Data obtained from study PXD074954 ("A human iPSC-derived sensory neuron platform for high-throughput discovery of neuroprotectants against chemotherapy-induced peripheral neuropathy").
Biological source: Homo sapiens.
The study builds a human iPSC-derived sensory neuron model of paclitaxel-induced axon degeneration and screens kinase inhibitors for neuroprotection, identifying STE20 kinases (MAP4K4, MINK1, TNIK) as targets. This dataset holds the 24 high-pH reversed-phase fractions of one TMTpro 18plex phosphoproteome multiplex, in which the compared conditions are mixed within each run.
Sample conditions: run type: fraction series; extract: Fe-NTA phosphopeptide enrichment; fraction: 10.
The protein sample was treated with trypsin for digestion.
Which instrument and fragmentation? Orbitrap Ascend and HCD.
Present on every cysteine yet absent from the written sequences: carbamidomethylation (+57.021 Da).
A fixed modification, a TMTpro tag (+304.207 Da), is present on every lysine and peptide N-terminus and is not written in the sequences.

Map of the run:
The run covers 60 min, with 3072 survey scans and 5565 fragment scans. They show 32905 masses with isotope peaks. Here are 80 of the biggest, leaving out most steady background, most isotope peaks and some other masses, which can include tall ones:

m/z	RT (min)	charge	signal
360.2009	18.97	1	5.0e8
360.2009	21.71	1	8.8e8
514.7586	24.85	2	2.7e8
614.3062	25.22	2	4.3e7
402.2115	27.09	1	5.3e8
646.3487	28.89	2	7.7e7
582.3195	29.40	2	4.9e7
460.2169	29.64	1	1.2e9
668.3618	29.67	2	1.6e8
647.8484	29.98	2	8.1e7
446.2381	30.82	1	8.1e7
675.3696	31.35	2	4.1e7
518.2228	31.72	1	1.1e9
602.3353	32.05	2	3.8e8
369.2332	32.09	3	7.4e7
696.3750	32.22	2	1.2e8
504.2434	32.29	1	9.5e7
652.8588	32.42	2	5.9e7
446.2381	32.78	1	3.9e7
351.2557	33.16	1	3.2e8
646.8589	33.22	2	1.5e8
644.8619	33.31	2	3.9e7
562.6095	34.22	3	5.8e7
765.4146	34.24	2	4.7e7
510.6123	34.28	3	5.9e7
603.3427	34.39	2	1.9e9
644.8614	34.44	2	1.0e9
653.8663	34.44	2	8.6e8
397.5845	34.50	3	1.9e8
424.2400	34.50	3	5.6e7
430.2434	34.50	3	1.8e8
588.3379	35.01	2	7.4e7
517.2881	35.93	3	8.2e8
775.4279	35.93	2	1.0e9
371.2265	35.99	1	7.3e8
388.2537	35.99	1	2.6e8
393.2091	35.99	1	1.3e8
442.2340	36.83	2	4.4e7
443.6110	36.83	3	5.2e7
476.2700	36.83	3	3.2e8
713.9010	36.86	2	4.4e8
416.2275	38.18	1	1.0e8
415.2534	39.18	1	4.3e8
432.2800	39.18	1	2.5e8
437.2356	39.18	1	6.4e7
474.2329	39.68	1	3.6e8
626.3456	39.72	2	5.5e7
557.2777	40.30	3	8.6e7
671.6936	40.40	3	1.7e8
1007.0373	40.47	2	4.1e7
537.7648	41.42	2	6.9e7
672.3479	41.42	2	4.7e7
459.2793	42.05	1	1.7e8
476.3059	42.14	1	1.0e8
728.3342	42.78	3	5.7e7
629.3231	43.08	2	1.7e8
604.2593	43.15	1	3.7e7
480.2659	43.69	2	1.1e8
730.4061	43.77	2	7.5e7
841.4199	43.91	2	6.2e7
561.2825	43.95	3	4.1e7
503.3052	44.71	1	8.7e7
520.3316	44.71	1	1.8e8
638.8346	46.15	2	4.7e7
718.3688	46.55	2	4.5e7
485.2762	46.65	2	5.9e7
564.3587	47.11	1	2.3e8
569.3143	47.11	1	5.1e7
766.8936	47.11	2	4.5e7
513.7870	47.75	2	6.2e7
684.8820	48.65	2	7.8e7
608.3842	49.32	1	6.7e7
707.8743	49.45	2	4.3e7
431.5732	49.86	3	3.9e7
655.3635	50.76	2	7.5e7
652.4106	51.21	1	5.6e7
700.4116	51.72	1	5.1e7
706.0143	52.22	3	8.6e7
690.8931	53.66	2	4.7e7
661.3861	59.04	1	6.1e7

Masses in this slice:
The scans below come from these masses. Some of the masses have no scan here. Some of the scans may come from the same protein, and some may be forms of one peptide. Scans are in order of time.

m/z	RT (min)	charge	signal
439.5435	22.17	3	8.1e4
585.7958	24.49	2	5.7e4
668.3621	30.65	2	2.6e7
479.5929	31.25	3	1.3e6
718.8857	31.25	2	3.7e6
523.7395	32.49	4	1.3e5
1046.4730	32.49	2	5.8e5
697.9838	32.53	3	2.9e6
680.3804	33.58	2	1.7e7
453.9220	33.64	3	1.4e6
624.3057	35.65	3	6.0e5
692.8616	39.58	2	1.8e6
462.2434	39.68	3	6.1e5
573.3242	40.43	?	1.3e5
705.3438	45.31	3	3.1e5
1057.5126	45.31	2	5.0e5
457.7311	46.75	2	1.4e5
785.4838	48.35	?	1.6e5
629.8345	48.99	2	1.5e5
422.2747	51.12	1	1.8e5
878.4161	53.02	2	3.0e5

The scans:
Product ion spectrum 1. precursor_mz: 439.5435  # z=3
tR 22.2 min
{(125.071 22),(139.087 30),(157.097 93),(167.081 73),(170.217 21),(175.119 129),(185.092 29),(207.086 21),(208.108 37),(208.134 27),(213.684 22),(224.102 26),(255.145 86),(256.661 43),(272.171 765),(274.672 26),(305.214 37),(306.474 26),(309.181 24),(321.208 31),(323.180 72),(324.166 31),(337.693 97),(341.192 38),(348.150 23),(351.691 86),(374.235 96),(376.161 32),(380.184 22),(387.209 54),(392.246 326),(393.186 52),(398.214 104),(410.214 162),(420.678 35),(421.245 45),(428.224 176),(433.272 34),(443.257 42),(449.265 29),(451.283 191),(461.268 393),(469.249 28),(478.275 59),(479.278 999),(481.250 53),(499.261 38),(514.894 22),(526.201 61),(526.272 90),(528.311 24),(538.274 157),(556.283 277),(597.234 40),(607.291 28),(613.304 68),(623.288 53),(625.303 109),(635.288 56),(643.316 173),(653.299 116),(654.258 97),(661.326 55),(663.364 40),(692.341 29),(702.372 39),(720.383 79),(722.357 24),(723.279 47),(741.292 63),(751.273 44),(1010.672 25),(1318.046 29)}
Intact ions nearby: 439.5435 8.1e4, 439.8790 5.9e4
Peak annotations: b2+ = 479.278; y2+ = 272.171; b2-H2O+ = 461.268; b1+ = 392.246; y6-H3PO4+ = 556.283; a2+ = 451.283; y4-H3PO4+ = 428.224; y7-H3PO4+ = 643.316; y1+ = 175.119; y6+ = 654.258; internal-SP-CO = 157.097; y2-NH3+ = 255.145; b5+ = 720.383; internal-SP-H2O = 167.081; y7+ = 741.292; y4+ = 526.201; y7-H2O+ = 723.279; y5+ = 597.234; b4+ = 663.364; b5-H2O+ = 702.372; y3-H3PO4+ = 341.192; y5-H3PO4+ = 499.261; cleaved tag = 305.214; internal-SP = 185.092
Assignment: SSPSGASS(ph)PR
ID confidence: probable

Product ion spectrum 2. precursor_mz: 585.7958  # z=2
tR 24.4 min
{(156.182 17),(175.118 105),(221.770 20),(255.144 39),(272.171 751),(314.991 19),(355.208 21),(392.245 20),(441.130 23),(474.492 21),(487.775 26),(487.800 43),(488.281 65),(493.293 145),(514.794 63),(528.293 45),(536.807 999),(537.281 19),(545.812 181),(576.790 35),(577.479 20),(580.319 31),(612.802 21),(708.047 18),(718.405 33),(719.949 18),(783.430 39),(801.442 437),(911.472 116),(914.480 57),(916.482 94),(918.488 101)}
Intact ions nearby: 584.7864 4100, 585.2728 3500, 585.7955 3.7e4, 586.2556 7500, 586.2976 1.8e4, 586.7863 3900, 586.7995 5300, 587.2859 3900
Peak annotations: p-H3PO4++ = 536.807; y2+ = 272.171; b5-H3PO4+ = 801.442; b2+ = 493.293; y1+ = 175.118; y2-NH3+ = 255.144; p-H2O++ = 576.790; b4+ = 718.405; y5-H3PO4+ = 580.319; y3-H3PO4+ = 355.208; b1+ = 392.245
Assignment: STPQT(ph)PR
ID confidence: secure

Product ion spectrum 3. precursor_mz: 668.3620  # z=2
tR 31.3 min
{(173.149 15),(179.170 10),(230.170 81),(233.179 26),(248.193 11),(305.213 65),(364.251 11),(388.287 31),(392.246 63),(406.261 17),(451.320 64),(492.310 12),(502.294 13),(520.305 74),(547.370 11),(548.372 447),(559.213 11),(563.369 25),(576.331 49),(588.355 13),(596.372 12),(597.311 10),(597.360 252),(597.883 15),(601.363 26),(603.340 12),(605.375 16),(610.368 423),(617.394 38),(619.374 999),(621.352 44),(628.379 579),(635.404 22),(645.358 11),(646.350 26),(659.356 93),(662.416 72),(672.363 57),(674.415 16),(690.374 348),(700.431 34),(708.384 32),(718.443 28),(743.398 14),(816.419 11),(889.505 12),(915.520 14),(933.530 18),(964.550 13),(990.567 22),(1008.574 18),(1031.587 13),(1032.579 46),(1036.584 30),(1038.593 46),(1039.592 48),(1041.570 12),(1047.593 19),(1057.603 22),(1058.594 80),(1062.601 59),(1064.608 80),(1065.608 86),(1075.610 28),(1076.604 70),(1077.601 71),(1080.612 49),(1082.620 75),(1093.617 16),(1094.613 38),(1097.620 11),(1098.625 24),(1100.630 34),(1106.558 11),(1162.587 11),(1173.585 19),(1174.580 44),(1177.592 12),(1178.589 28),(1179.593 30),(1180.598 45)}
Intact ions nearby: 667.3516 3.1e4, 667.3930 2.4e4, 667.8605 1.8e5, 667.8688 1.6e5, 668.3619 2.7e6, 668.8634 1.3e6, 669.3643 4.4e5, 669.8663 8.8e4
Peak annotations: p-H3PO4++ = 619.374; y2+ = 548.372; b5-H3PO4+ = 690.374; p-H2O++ = 659.356; b3+ = 520.305; cleaved tag = 305.213; y1+ = 451.320; b4+ = 621.352; y3-H3PO4+ = 617.394; y4-H3PO4+ = 718.443; b3-H2O+ = 502.294; b4-H2O+ = 603.340; a3+ = 492.310; y4+ = 816.419
Assignment: GGTTS(ph)PK
ID confidence: probable
Not ruled out: GGTT(ph)SPK [outside chance]
These differ only in where the modification sits.

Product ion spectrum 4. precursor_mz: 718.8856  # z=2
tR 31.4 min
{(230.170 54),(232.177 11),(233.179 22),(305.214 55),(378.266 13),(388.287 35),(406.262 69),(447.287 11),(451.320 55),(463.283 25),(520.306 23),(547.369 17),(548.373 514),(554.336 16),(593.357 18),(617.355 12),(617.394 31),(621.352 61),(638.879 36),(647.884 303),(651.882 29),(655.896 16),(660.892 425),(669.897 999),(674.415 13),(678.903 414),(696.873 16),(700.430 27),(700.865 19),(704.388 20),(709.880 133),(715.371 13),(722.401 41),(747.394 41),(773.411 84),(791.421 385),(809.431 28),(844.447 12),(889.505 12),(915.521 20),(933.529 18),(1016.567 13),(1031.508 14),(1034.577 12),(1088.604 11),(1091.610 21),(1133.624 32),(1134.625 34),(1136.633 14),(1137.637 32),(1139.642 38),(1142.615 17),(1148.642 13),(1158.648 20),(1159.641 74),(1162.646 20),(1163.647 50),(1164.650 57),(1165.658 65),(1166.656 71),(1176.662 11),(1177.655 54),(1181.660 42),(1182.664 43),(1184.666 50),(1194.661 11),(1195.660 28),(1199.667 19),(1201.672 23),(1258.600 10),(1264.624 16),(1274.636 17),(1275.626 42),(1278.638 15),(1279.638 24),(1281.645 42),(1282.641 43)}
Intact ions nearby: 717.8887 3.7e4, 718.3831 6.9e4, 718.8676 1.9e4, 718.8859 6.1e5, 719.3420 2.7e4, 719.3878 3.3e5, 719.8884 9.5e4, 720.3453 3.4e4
Relative to scan 3, the neutral mass is about 101.05 Da heavier. Recurring here: scan 3's y1+ and y2+. Moved by the same mass: scan 3's b3+ to 621.352 (b4+ here), b4+ to 722.401 (b5+ here).
Peak annotations: p-H3PO4++ = 669.897; y2+ = 548.373; b6-H3PO4+ = 791.421; p-H2O++ = 709.880; b1+ = 406.262; b4+ = 621.352; y1+ = 451.320; cleaved tag = 305.214; b5+ = 722.401; y3-H3PO4+ = 617.394; b2+ = 463.283; b3+ = 520.306; b5-H2O+ = 704.388; y7-H3PO4+ = 933.529; a4+ = 593.357; y7+ = 1031.508; y3+ = 715.371; a1+ = 378.266
Assignment: TGGTTS(ph)PK
ID confidence: secure

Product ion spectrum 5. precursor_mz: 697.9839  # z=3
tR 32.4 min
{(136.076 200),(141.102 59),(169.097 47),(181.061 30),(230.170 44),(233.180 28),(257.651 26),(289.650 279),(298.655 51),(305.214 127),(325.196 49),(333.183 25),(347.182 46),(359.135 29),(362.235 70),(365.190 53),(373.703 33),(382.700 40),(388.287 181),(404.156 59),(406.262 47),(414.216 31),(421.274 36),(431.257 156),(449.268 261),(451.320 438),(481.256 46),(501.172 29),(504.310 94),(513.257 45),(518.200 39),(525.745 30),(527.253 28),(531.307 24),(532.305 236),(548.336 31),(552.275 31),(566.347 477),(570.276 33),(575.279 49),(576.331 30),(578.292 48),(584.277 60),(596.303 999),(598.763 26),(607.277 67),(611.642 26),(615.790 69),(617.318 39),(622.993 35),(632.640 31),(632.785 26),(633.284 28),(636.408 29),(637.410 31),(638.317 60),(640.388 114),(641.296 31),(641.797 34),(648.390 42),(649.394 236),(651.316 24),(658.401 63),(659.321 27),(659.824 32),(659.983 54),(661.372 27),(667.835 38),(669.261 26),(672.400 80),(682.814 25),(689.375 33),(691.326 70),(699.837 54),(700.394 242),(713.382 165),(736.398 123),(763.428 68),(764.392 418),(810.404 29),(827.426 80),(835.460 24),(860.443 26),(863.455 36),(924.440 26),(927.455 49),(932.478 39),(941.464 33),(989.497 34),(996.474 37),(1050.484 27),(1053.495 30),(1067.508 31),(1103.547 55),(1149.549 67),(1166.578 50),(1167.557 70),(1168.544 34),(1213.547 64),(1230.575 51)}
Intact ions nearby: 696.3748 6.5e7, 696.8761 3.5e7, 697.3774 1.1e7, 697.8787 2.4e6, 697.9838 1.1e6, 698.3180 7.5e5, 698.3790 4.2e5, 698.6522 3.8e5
Peak annotations: b3+ = 596.303; y2+ = 566.347; y1+ = 451.320; b5+ = 764.392; b2+ = 449.268; b5-CH4SO+ = 700.394; b3-CH4SO+ = 532.305; immonium Y = 136.076; y3+ = 713.382; b2-H2O+ = 431.257; cleaved tag = 305.214; a5+ = 736.398; y4+ = 827.426; b1+ = 362.235; y8-H3PO4++ = 615.790; y4-CH4SO+ = 763.428; internal-PA-CO = 141.102; y10-H3PO4++ = 699.837; y8-H3PO4+ = 1230.575; b6+ = 927.455; b3-H2O+ = 578.292; internal-PA = 169.097; b7-H3PO4+ = 996.474; b6-CH4SO+ = 863.455; a2+ = 421.274; y5+ = 941.464; y2-H2O+ = 548.336; y7-H3PO4+ = 1067.508; y4++ = 414.216; b8-H3PO4+ = 1053.495; y4-NH3+ = 810.404; y5-NH3+ = 924.440
Assignment: GSM(ox)PAYS(ph)GNNM(ox)DK
ID confidence: secure

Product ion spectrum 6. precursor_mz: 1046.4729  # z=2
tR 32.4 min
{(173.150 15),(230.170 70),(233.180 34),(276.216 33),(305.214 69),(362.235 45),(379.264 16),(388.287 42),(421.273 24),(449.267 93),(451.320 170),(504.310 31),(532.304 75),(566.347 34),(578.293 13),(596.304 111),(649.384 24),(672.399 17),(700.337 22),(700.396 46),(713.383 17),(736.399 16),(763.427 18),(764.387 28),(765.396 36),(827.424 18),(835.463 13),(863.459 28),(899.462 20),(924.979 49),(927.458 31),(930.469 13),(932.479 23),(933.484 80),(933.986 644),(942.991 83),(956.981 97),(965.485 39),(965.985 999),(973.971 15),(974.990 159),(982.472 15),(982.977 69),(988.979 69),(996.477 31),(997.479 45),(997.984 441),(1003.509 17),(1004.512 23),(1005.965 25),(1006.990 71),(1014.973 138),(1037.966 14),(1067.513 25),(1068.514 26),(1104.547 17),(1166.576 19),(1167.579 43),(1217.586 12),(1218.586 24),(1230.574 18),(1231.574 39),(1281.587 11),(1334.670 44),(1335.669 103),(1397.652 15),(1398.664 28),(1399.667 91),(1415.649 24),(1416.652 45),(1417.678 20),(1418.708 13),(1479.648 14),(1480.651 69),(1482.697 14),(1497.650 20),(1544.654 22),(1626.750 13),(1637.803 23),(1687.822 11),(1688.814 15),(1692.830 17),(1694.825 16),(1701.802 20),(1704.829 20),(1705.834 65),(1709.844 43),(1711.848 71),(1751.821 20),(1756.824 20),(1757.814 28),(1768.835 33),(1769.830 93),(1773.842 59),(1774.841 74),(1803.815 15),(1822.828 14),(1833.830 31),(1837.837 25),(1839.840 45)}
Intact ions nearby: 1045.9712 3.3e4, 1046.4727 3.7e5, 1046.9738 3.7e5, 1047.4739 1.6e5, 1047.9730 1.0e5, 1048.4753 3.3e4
The same neutral mass as scan 5, at another charge and at about the same time. Shared peaks include scan 5's b2+, b3+, b5+, b6+, y1+, y2+, y3+ and y4+.
Peak annotations: y1+ = 451.320; b3+ = 596.304; b2+ = 449.267; b3-CH4SO+ = 532.304; cleaved tag = 305.214; b5-CH4SO+ = 700.396; b1+ = 362.235; p-H3PO4++ = 997.479; y2+ = 566.347; b7-H3PO4+ = 996.477; b6+ = 927.458; b6-CH4SO+ = 863.459; b5+ = 764.387; y10-H3PO4+ = 1398.664; y7-H3PO4+ 13C = 1068.514; y7-H3PO4+ = 1067.513; y3-CH4SO+ = 649.384; a2+ = 421.273; a6+ = 899.462; y8-H3PO4+ = 1230.574; y4-CH4SO+ = 763.427; y4+ = 827.424; y3+ = 713.383; a5+ = 736.399; p-NH3++ = 1037.966; b3-H2O+ = 578.293; b10-H3PO4+ = 1281.587
Assignment: GSM(ox)PAYS(ph)GNNM(ox)DK
ID confidence: probable

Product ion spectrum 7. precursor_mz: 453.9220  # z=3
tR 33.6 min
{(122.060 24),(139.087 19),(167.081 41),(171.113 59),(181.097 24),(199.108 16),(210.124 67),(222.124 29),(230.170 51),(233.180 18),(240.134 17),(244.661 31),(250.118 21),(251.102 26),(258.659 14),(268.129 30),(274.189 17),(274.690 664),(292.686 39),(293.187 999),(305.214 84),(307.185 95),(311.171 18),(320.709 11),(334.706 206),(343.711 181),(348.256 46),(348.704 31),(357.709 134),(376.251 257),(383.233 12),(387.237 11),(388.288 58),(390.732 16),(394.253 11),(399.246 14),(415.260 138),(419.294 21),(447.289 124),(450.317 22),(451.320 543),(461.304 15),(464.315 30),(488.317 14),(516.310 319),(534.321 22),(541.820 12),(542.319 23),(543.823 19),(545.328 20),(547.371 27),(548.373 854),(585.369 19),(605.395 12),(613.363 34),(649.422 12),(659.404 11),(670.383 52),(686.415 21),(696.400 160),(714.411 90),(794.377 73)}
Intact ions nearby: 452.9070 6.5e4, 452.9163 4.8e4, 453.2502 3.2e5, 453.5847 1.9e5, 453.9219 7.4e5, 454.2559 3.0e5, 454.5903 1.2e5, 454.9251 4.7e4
Peak annotations: y2+ = 548.373; y2++ = 274.690; y1+ = 451.320; b3-H3PO4+ = 516.310; b1+ = 376.251; b2+ = 447.289; b5-H3PO4+ = 714.411; cleaved tag = 305.214; b5-H2O+ = 794.377; internal-PT-CO = 171.113; a1+ = 348.256; b4-H3PO4+ = 613.363; internal-PT-H2O = 181.097; a2+ = 419.294; internal-PT = 199.108; y3+ = 649.422
Assignment: AAS(ph)PTPK
ID confidence: secure

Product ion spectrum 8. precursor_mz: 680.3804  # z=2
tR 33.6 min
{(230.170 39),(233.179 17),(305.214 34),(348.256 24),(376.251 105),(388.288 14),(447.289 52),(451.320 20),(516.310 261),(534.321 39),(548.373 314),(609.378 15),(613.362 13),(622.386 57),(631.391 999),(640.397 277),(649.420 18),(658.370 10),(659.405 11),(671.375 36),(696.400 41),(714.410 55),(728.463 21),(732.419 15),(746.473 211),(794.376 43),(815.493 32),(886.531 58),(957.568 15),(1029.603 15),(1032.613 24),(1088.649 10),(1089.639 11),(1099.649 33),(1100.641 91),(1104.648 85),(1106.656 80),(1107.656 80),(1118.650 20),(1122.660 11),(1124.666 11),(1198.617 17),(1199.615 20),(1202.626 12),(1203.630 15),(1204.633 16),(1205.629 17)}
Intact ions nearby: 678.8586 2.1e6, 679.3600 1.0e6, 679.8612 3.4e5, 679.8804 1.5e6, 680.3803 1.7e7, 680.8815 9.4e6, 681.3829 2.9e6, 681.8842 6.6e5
The same neutral mass as scan 7, at another charge and at about the same time. Shared peaks include that scan's b1+, b2+, y1+, y2+ and y3+.
Peak annotations: p-H3PO4++ = 631.391; y2+ = 548.373; b3-H3PO4+ = 516.310; y4+ = 746.473; b1+ = 376.251; y6-H3PO4+ = 886.531; b5-H3PO4+ = 714.410; b2+ = 447.289; b5-H2O+ = 794.376; p-H2O++ = 671.375; cleaved tag = 305.214; y5-H3PO4+ = 815.493; a1+ = 348.256; y4-H2O+ = 728.463; y1+ = 451.320; y3+ = 649.420; b4-H3PO4+ = 613.362
Assignment: AAS(ph)PTPK
ID confidence: secure

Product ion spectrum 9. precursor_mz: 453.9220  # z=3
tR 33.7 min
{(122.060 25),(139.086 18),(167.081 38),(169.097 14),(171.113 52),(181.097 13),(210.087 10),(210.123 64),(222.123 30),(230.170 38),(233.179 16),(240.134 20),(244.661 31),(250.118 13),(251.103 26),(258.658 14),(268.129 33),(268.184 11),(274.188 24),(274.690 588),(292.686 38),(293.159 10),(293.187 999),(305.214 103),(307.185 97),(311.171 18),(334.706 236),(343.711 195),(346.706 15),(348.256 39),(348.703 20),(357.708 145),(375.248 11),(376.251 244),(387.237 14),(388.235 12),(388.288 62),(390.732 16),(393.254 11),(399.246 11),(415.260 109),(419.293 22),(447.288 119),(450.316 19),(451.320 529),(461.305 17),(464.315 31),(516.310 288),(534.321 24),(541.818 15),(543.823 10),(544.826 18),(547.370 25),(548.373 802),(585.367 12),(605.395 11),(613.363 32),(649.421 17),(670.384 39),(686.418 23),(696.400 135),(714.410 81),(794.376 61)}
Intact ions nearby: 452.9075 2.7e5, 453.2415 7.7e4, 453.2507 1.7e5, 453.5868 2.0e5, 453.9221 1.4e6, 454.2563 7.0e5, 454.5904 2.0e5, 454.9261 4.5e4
Same precursor as scan 7 and at about the same time. Recurring here: that scan's b1+, b2+, y1+, y2+, y2++ and y3+.
Peak annotations: y2+ = 548.373; y2++ = 274.690; y1+ = 451.320; b3-H3PO4+ = 516.310; b1+ = 376.251; b2+ = 447.288; cleaved tag = 305.214; b5-H3PO4+ = 714.410; b5-H2O+ = 794.376; a1+ = 348.256; b4-H3PO4+ = 613.363; a2+ = 419.293; y3+ = 649.421
Assignment: AAS(ph)PTPK
ID confidence: probable

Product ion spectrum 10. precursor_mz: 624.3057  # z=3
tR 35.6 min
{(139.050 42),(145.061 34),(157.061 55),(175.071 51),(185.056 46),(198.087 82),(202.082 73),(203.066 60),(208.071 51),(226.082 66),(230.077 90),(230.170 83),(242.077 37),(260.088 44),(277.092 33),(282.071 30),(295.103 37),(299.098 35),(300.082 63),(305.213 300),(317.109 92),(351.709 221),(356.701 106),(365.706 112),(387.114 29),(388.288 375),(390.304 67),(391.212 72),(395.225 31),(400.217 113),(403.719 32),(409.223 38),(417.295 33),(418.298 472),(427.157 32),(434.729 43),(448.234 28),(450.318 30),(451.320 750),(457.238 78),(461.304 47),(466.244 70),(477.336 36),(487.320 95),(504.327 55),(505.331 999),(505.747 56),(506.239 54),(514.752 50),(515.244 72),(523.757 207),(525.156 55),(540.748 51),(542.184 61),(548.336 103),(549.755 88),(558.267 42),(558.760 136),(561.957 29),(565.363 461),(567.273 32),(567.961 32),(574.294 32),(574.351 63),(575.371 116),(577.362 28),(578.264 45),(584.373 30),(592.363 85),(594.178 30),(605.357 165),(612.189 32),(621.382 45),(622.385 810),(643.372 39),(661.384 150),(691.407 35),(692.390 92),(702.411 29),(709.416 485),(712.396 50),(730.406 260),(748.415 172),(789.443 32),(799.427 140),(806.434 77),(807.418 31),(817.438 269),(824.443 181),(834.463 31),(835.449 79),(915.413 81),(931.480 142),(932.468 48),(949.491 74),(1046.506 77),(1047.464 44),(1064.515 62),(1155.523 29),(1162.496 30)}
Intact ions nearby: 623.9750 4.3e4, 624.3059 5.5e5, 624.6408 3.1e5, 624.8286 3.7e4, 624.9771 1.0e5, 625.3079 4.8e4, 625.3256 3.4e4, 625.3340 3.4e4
Peak annotations: b2+ = 505.331; y3+ = 622.385; y1+ = 451.320; y4+ = 709.416; b1+ = 418.298; y2+ = 565.363; cleaved tag = 305.213; y5+ = 824.443; b5-H3PO4+ = 748.415; y3-NH3+ = 605.357; b4-H3PO4+ = 661.384; y2-NH3+ = 548.336; b2-H2O+ = 487.320; internal-SND = 317.109; y4-NH3+ = 692.390; internal-ND = 230.077; b3+ = 592.363; b6-H2O+ = 915.413; b6-H3PO4+ = 835.449; y5-H2O+ = 806.434; b7-H3PO4+ = 949.491; internal-SN = 202.082; a1+ = 390.304; b3-H2O+ = 574.351; b8-H3PO4+ = 1064.515; internal-DS = 203.066; internal-SS-H2O = 157.061; internal-SS = 175.071; internal-DS-H2O = 185.056; internal-DSG = 260.088; b7+ = 1047.464; internal-DSG-H2O = 242.077; a2+ = 477.336; internal-SND-H2O = 299.098; y4-H2O+ = 691.407; internal-SG = 145.061; y5-H2O++ = 403.719; y5-NH3+ = 807.418; b8+ = 1162.496
Assignment: LSSS(ph)SSNDSGNK
ID confidence: favoured
Not ruled out: LSSSS(ph)SNDSGNK [outside chance]
These differ only in where the modification sits.

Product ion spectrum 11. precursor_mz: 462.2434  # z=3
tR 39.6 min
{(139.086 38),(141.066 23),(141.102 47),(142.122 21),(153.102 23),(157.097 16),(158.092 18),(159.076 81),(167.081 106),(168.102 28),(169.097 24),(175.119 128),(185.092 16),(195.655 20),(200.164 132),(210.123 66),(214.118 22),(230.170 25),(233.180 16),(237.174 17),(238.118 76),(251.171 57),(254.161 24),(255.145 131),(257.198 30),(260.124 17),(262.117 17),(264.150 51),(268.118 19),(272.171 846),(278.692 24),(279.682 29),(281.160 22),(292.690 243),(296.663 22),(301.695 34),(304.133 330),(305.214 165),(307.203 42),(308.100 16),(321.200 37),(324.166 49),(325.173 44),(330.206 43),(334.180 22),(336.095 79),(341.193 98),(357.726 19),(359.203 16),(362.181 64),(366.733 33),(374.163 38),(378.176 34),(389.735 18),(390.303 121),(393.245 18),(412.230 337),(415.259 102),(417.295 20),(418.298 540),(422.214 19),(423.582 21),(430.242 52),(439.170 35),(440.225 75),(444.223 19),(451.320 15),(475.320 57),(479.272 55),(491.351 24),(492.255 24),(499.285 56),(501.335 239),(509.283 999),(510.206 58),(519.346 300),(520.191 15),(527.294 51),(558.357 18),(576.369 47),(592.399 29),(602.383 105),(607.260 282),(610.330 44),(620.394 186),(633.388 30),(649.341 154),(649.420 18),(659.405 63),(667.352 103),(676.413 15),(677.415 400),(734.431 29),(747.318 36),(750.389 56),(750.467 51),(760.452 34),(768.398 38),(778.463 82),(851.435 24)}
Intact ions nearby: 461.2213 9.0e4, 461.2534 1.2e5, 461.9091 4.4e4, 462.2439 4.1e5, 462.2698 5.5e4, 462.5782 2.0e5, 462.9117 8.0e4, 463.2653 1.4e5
Peak annotations: y5-H3PO4+ = 509.283; y2+ = 272.171; b1+ = 418.298; b4+ = 677.415; y4-H3PO4+ = 412.230; y5++ = 304.133; b2+ = 519.346; y5+ = 607.260; b2-H2O+ = 501.335; b3+ = 620.394; cleaved tag = 305.214; y2-NH3+ = 255.145; y1+ = 175.119; a1+ = 390.303; b3-H2O+ = 602.383; y7-H3PO4+ = 667.352; y3-H3PO4+ = 341.193; b5+ = 778.463; internal-TG = 159.076; internal-PAS(ph) = 336.095; b4-H2O+ = 659.405; y4+ = 510.206; a5+ = 750.467; internal-PA-CO = 141.102; y6-H3PO4+ = 610.330; y7-H2O++ = 374.163; y8-H3PO4+ = 768.398; y7-H2O+ = 747.318; y3+ = 439.170; b5-H2O+ = 760.452; a3+ = 592.399; a2+ = 491.351; internal-PA = 169.097; y2-H2O+ = 254.161; internal-TG-H2O = 141.066; y7-H3PO4++ = 334.180; y1-NH3+ = 158.092; a4+ = 649.420; internal-TTG = 260.124
Assignment: LTTGTPAS(ph)PR
ID confidence: secure

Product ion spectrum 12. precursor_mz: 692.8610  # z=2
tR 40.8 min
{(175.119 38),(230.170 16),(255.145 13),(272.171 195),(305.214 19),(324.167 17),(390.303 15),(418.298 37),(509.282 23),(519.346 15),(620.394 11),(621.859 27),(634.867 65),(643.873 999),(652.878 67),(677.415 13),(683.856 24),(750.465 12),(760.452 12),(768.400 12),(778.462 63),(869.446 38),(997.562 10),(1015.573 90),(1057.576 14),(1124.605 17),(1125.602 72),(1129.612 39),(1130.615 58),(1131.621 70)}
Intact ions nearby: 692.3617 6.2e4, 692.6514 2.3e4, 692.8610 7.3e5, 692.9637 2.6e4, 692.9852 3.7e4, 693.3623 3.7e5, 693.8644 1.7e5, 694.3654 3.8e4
The same neutral mass as scan 11, in a different charge state. Recurring here: that scan's b1+, b2+, b3+, b4+, b5+, y1+ and y2+.
Peak annotations: p-H3PO4++ = 643.873; y2+ = 272.171; b8-H3PO4+ = 1015.573; b5+ = 778.462; y1+ = 175.119; y9-H3PO4+ = 869.446; b1+ = 418.298; p-H2O++ = 683.856; y5-H3PO4+ = 509.282; cleaved tag = 305.214; a1+ = 390.303; b2+ = 519.346; b4+ = 677.415; y2-NH3+ = 255.145; a5+ = 750.465; y8-H3PO4+ = 768.400; b5-H2O+ = 760.452; b3+ = 620.394
Assignment: LTTGTPAS(ph)PR
ID confidence: probable

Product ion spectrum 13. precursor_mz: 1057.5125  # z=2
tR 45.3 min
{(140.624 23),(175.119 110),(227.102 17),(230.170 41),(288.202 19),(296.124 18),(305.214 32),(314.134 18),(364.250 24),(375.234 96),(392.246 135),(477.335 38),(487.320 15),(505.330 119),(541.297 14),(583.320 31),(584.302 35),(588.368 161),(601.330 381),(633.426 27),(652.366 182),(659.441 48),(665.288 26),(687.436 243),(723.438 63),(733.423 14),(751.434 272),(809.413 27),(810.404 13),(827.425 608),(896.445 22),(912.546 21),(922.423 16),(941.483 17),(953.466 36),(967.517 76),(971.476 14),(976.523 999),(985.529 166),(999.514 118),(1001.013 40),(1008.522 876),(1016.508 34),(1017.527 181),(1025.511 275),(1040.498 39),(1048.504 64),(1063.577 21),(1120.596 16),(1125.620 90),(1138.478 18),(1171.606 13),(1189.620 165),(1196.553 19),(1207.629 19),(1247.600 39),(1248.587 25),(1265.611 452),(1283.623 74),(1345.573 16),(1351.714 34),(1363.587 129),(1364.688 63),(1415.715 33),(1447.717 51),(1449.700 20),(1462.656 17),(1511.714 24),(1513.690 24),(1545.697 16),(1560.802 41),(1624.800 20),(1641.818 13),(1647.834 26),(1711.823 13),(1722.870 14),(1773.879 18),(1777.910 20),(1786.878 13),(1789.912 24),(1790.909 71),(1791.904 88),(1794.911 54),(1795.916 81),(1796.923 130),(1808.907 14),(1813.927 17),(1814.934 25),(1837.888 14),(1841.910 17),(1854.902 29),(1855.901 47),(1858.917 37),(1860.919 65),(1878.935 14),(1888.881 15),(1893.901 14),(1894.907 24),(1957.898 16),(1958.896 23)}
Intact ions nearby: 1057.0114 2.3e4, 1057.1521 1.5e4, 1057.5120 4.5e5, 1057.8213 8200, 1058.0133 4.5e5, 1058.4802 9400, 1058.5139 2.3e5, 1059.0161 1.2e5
Peak annotations: p-H3PO4++ = 1008.522; y7+ = 827.425; y12-H3PO4+ = 1265.611; y5+ = 601.330; p-CH4SO++ = 1025.511; b4+ = 751.434; b4-CH4SO+ = 687.436; b3+ = 652.366; b9-H3PO4+ = 1189.620; b3-CH4SO+ = 588.368; b1+ = 392.246; y12+ = 1363.587; b2+ = 505.330; y1+ = 175.119; y3+ = 375.234; p-H2O++ = 1048.504; y13-H3PO4+ = 1364.688; a4+ = 723.438; y10-H3PO4+ = 1040.498; a2+ = 477.335; y9-H3PO4+ = 953.466; y5-NH3+ = 584.302; b11-H3PO4+ = 1415.715; cleaved tag = 305.214; y5-H2O+ = 583.320; y7-H2O+ = 809.413; a1+ = 364.250; y14-H3PO4+ = 1511.714; b11+ = 1513.690; y8-H3PO4+ = 896.445; b6-CH4SO+ = 912.546; b7+ = 1063.577; b11-CH4SO+ = 1449.700; y15-H3PO4+ = 1624.800; y2+ = 288.202; y10+ = 1138.478; internal-PES-H2O = 296.124; internal-PES = 314.134; b15-H3PO4+ = 1841.910; internal-PE = 227.102; y13+ = 1462.656; y12-H2O+ = 1345.573; y14-CH4SO+ = 1545.697; b8+ = 1120.596; b2-H2O+ = 487.320; b4-H2O+ = 733.423; b13-H3PO4+ = 1641.818; y7-NH3+ = 810.404
Assignment: SLM(ox)VPQSGS(ph)PEPESIR
ID confidence: secure

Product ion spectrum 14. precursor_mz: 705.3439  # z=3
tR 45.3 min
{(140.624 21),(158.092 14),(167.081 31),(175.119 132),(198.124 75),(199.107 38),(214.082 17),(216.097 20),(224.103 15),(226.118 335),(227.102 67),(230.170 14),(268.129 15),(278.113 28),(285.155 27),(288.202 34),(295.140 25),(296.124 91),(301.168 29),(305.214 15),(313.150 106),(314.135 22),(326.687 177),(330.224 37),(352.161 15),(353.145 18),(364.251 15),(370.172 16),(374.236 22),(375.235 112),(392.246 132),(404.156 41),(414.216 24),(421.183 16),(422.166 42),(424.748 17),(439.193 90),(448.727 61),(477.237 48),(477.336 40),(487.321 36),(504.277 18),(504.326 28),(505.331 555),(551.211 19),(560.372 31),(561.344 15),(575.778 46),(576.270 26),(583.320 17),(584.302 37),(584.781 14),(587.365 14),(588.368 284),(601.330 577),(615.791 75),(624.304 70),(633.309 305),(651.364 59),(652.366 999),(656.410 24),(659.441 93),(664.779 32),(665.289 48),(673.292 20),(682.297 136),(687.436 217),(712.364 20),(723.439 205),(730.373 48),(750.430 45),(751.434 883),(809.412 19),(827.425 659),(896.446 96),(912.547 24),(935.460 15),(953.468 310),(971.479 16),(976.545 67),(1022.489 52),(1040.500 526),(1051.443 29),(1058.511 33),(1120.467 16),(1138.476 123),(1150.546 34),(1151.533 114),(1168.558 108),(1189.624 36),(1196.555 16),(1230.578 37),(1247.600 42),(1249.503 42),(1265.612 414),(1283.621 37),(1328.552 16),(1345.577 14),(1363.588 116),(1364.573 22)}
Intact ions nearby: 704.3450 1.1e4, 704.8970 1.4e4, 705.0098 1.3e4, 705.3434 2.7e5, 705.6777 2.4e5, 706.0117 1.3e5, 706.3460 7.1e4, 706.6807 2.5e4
The same neutral mass as scan 13, at another charge and at about the same time. Shared peaks include that scan's b4+, y1+, y2+, y3+, y5+, y7+, y10+ and y12+.
Peak annotations: b3+ = 652.366; b4+ = 751.434; y7+ = 827.425; y5+ = 601.330; b2+ = 505.331; y10-H3PO4+ = 1040.500; y12-H3PO4+ = 1265.612; internal-PQ = 226.118; y9-H3PO4+ = 953.468; y12-H3PO4++ = 633.309; b3-CH4SO+ = 588.368; b4-CH4SO+ = 687.436; a4+ = 723.439; y12++ = 682.297; y1+ = 175.119; b1+ = 392.246; y10+ = 1138.476; y12+ = 1363.588; y3+ = 375.235; y11-H3PO4+ = 1168.558; internal-PQS = 313.150; y8-H3PO4+ = 896.446; internal-PES-H2O = 296.124; internal-PQ-CO = 198.124; b6+ = 976.545; internal-PE = 227.102; y8-H3PO4++ = 448.727; y6+ = 730.373; y9-H3PO4++ = 477.237; y11-NH3+ = 1249.503; a2+ = 477.336; internal-PE-CO = 199.107; y5-NH3+ = 584.302; b9-H3PO4+ = 1189.624; b2-H2O+ = 487.321; y2+ = 288.202; y9+ = 1051.443; y5++ = 301.168; internal-PQS-H2O = 295.140; y7++ = 414.216; b6-CH4SO+ = 912.547; internal-PES = 314.135; y12-H2O++ = 673.292; internal-QS = 216.097; y6-H2O+ = 712.364; y7-H2O+ = 809.412; y4+ = 504.277; y5-H2O+ = 583.320; internal-PQSG = 370.172; y10-H2O+ = 1120.467; cleaved tag = 305.214; a1+ = 364.251; y1-NH3+ = 158.092; y12-H2O+ = 1345.577; y11-H3PO4++ = 584.781
Assignment: SLM(ox)VPQSGS(ph)PEPESIR
ID confidence: secure

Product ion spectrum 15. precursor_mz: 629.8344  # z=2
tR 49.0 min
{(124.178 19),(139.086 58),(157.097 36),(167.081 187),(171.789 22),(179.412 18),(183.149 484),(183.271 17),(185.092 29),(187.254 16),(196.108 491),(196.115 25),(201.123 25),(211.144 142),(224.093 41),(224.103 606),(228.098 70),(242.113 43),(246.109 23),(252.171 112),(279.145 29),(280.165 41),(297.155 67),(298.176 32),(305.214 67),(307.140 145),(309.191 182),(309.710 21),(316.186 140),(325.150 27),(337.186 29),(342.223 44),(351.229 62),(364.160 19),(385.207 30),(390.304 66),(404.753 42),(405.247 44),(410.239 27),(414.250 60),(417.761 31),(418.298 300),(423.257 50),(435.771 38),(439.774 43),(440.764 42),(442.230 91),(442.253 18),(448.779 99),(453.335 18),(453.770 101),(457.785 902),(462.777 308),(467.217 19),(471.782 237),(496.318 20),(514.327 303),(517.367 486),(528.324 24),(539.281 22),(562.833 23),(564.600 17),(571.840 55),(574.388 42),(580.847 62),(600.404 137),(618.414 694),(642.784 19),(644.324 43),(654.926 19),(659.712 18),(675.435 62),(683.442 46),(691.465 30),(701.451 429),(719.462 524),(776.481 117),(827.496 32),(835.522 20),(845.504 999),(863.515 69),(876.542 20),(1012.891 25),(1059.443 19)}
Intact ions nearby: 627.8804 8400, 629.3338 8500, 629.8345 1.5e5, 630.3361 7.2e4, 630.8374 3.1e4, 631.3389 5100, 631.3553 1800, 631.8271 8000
Peak annotations: b6-H3PO4+ = 845.504; b3+ = 618.414; b4+ = 719.462; b2+ = 517.367; internal-PI-CO = 183.149; b4-H2O+ = 701.451; b1+ = 418.298; internal-PI = 211.144; y3+ = 316.186; b3-H2O+ = 600.404; b5+ = 776.481; y5-H3PO4+ = 442.230; cleaved tag = 305.214; a1+ = 390.304; p-H3PO4++ = 580.847; y7-H3PO4+ = 644.324; y3-H2O+ = 298.176; a4+ = 691.465; y4-H3PO4+ = 385.207; y2-H2O+ = 201.123
Assignment: LVTTGS(ph)PIS
ID confidence: secure

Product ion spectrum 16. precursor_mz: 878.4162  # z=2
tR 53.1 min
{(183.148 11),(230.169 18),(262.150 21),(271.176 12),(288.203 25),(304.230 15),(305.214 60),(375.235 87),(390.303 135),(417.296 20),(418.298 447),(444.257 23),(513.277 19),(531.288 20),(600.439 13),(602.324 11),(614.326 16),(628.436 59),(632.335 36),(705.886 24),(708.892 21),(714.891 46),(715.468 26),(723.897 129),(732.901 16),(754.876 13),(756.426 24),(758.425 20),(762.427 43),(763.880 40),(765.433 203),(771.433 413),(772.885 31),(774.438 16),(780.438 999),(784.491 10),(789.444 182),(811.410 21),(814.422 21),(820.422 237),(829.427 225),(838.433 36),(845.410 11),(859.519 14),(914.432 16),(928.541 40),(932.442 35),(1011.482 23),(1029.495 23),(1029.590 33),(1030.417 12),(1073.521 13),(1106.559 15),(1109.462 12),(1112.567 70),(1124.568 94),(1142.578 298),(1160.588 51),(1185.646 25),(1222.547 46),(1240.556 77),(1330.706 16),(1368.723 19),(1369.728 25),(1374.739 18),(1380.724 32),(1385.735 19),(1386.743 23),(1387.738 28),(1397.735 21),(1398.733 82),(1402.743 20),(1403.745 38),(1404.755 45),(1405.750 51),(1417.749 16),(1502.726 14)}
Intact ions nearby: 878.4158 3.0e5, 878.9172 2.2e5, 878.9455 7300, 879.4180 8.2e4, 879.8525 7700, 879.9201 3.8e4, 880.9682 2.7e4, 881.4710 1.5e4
Peak annotations: b1+ = 418.298; p-H3PO4++ = 829.427; a1+ = 390.303; y3+ = 375.235; y12-H3PO4+ = 1240.556; cleaved tag = 305.214; b3+ = 628.436; b12-H3PO4++ = 763.880; b7-H3PO4+ = 928.541; y6-H3PO4+ = 632.335; b8-H3PO4+ = 1029.590; b4+ = 715.468; y2+ = 288.203; y4-H3PO4+ = 444.257; y5-H3PO4+ = 531.288; b6+ = 859.519; a3+ = 600.439; y10-H3PO4+ = 1030.417; y2-NH3+ = 271.176; b5-H2O+ = 784.491
Assignment: LPISSGS(ph)TSS(ph)SRI
ID confidence: favoured
Not ruled out: LPISSGS(ph)TS(ph)SSRI [outside chance]; LPISS(ph)GSTSS(ph)SRI [outside chance]
These differ only in where the modification sits.

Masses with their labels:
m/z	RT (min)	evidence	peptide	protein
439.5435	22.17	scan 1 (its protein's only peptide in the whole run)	SSPSGASS(ph)PR	MYCBP2 (rests on one peptide)
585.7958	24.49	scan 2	STPQT(ph)PR	GAS2L1
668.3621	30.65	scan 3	GGTTS(ph)PK (site uncertain)	BSN
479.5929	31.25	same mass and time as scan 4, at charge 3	TGGTTS(ph)PK	BSN
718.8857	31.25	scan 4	TGGTTS(ph)PK	BSN
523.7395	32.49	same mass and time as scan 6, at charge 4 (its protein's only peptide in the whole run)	GSM(ox)PAYS(ph)GNNM(ox)DK	CYBRD1 (rests on one peptide)
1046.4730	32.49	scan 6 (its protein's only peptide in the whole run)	GSM(ox)PAYS(ph)GNNM(ox)DK	CYBRD1 (rests on one peptide)
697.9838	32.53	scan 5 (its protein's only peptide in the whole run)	GSM(ox)PAYS(ph)GNNM(ox)DK	CYBRD1 (rests on one peptide)
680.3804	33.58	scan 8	AAS(ph)PTPK	BSN
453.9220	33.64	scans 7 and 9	AAS(ph)PTPK	BSN
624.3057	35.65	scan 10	LSSS(ph)SSNDSGNK (site uncertain)	AHNAK
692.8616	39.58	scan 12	LTTGTPAS(ph)PR	GAS2L1
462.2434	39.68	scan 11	LTTGTPAS(ph)PR	GAS2L1
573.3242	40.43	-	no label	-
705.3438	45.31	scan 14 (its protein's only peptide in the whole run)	SLM(ox)VPQSGS(ph)PEPESIR	MPDZ (rests on one peptide)
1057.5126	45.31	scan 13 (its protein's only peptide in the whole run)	SLM(ox)VPQSGS(ph)PEPESIR	MPDZ (rests on one peptide)
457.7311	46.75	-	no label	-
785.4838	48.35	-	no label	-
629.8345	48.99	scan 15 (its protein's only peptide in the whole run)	LVTTGS(ph)PIS	ABCB11 (rests on one peptide)
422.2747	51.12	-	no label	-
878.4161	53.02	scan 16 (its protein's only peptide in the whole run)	LPISSGS(ph)TSS(ph)SRI (site uncertain)	ADGRG1 (rests on one peptide)

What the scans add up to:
- Scans 2, 11 and 12: 2 peptides of GAS2-like protein 1 (GAS2L1, Q99501). These scans cover residues 387-396 and 470-476 of its 681 residues.
- Scans 3, 4, 7, 8 and 9: 3 peptides of Protein bassoon (BSN, Q9UPA5). These scans cover residues 91-97 and 432-439 of its 3926 residues.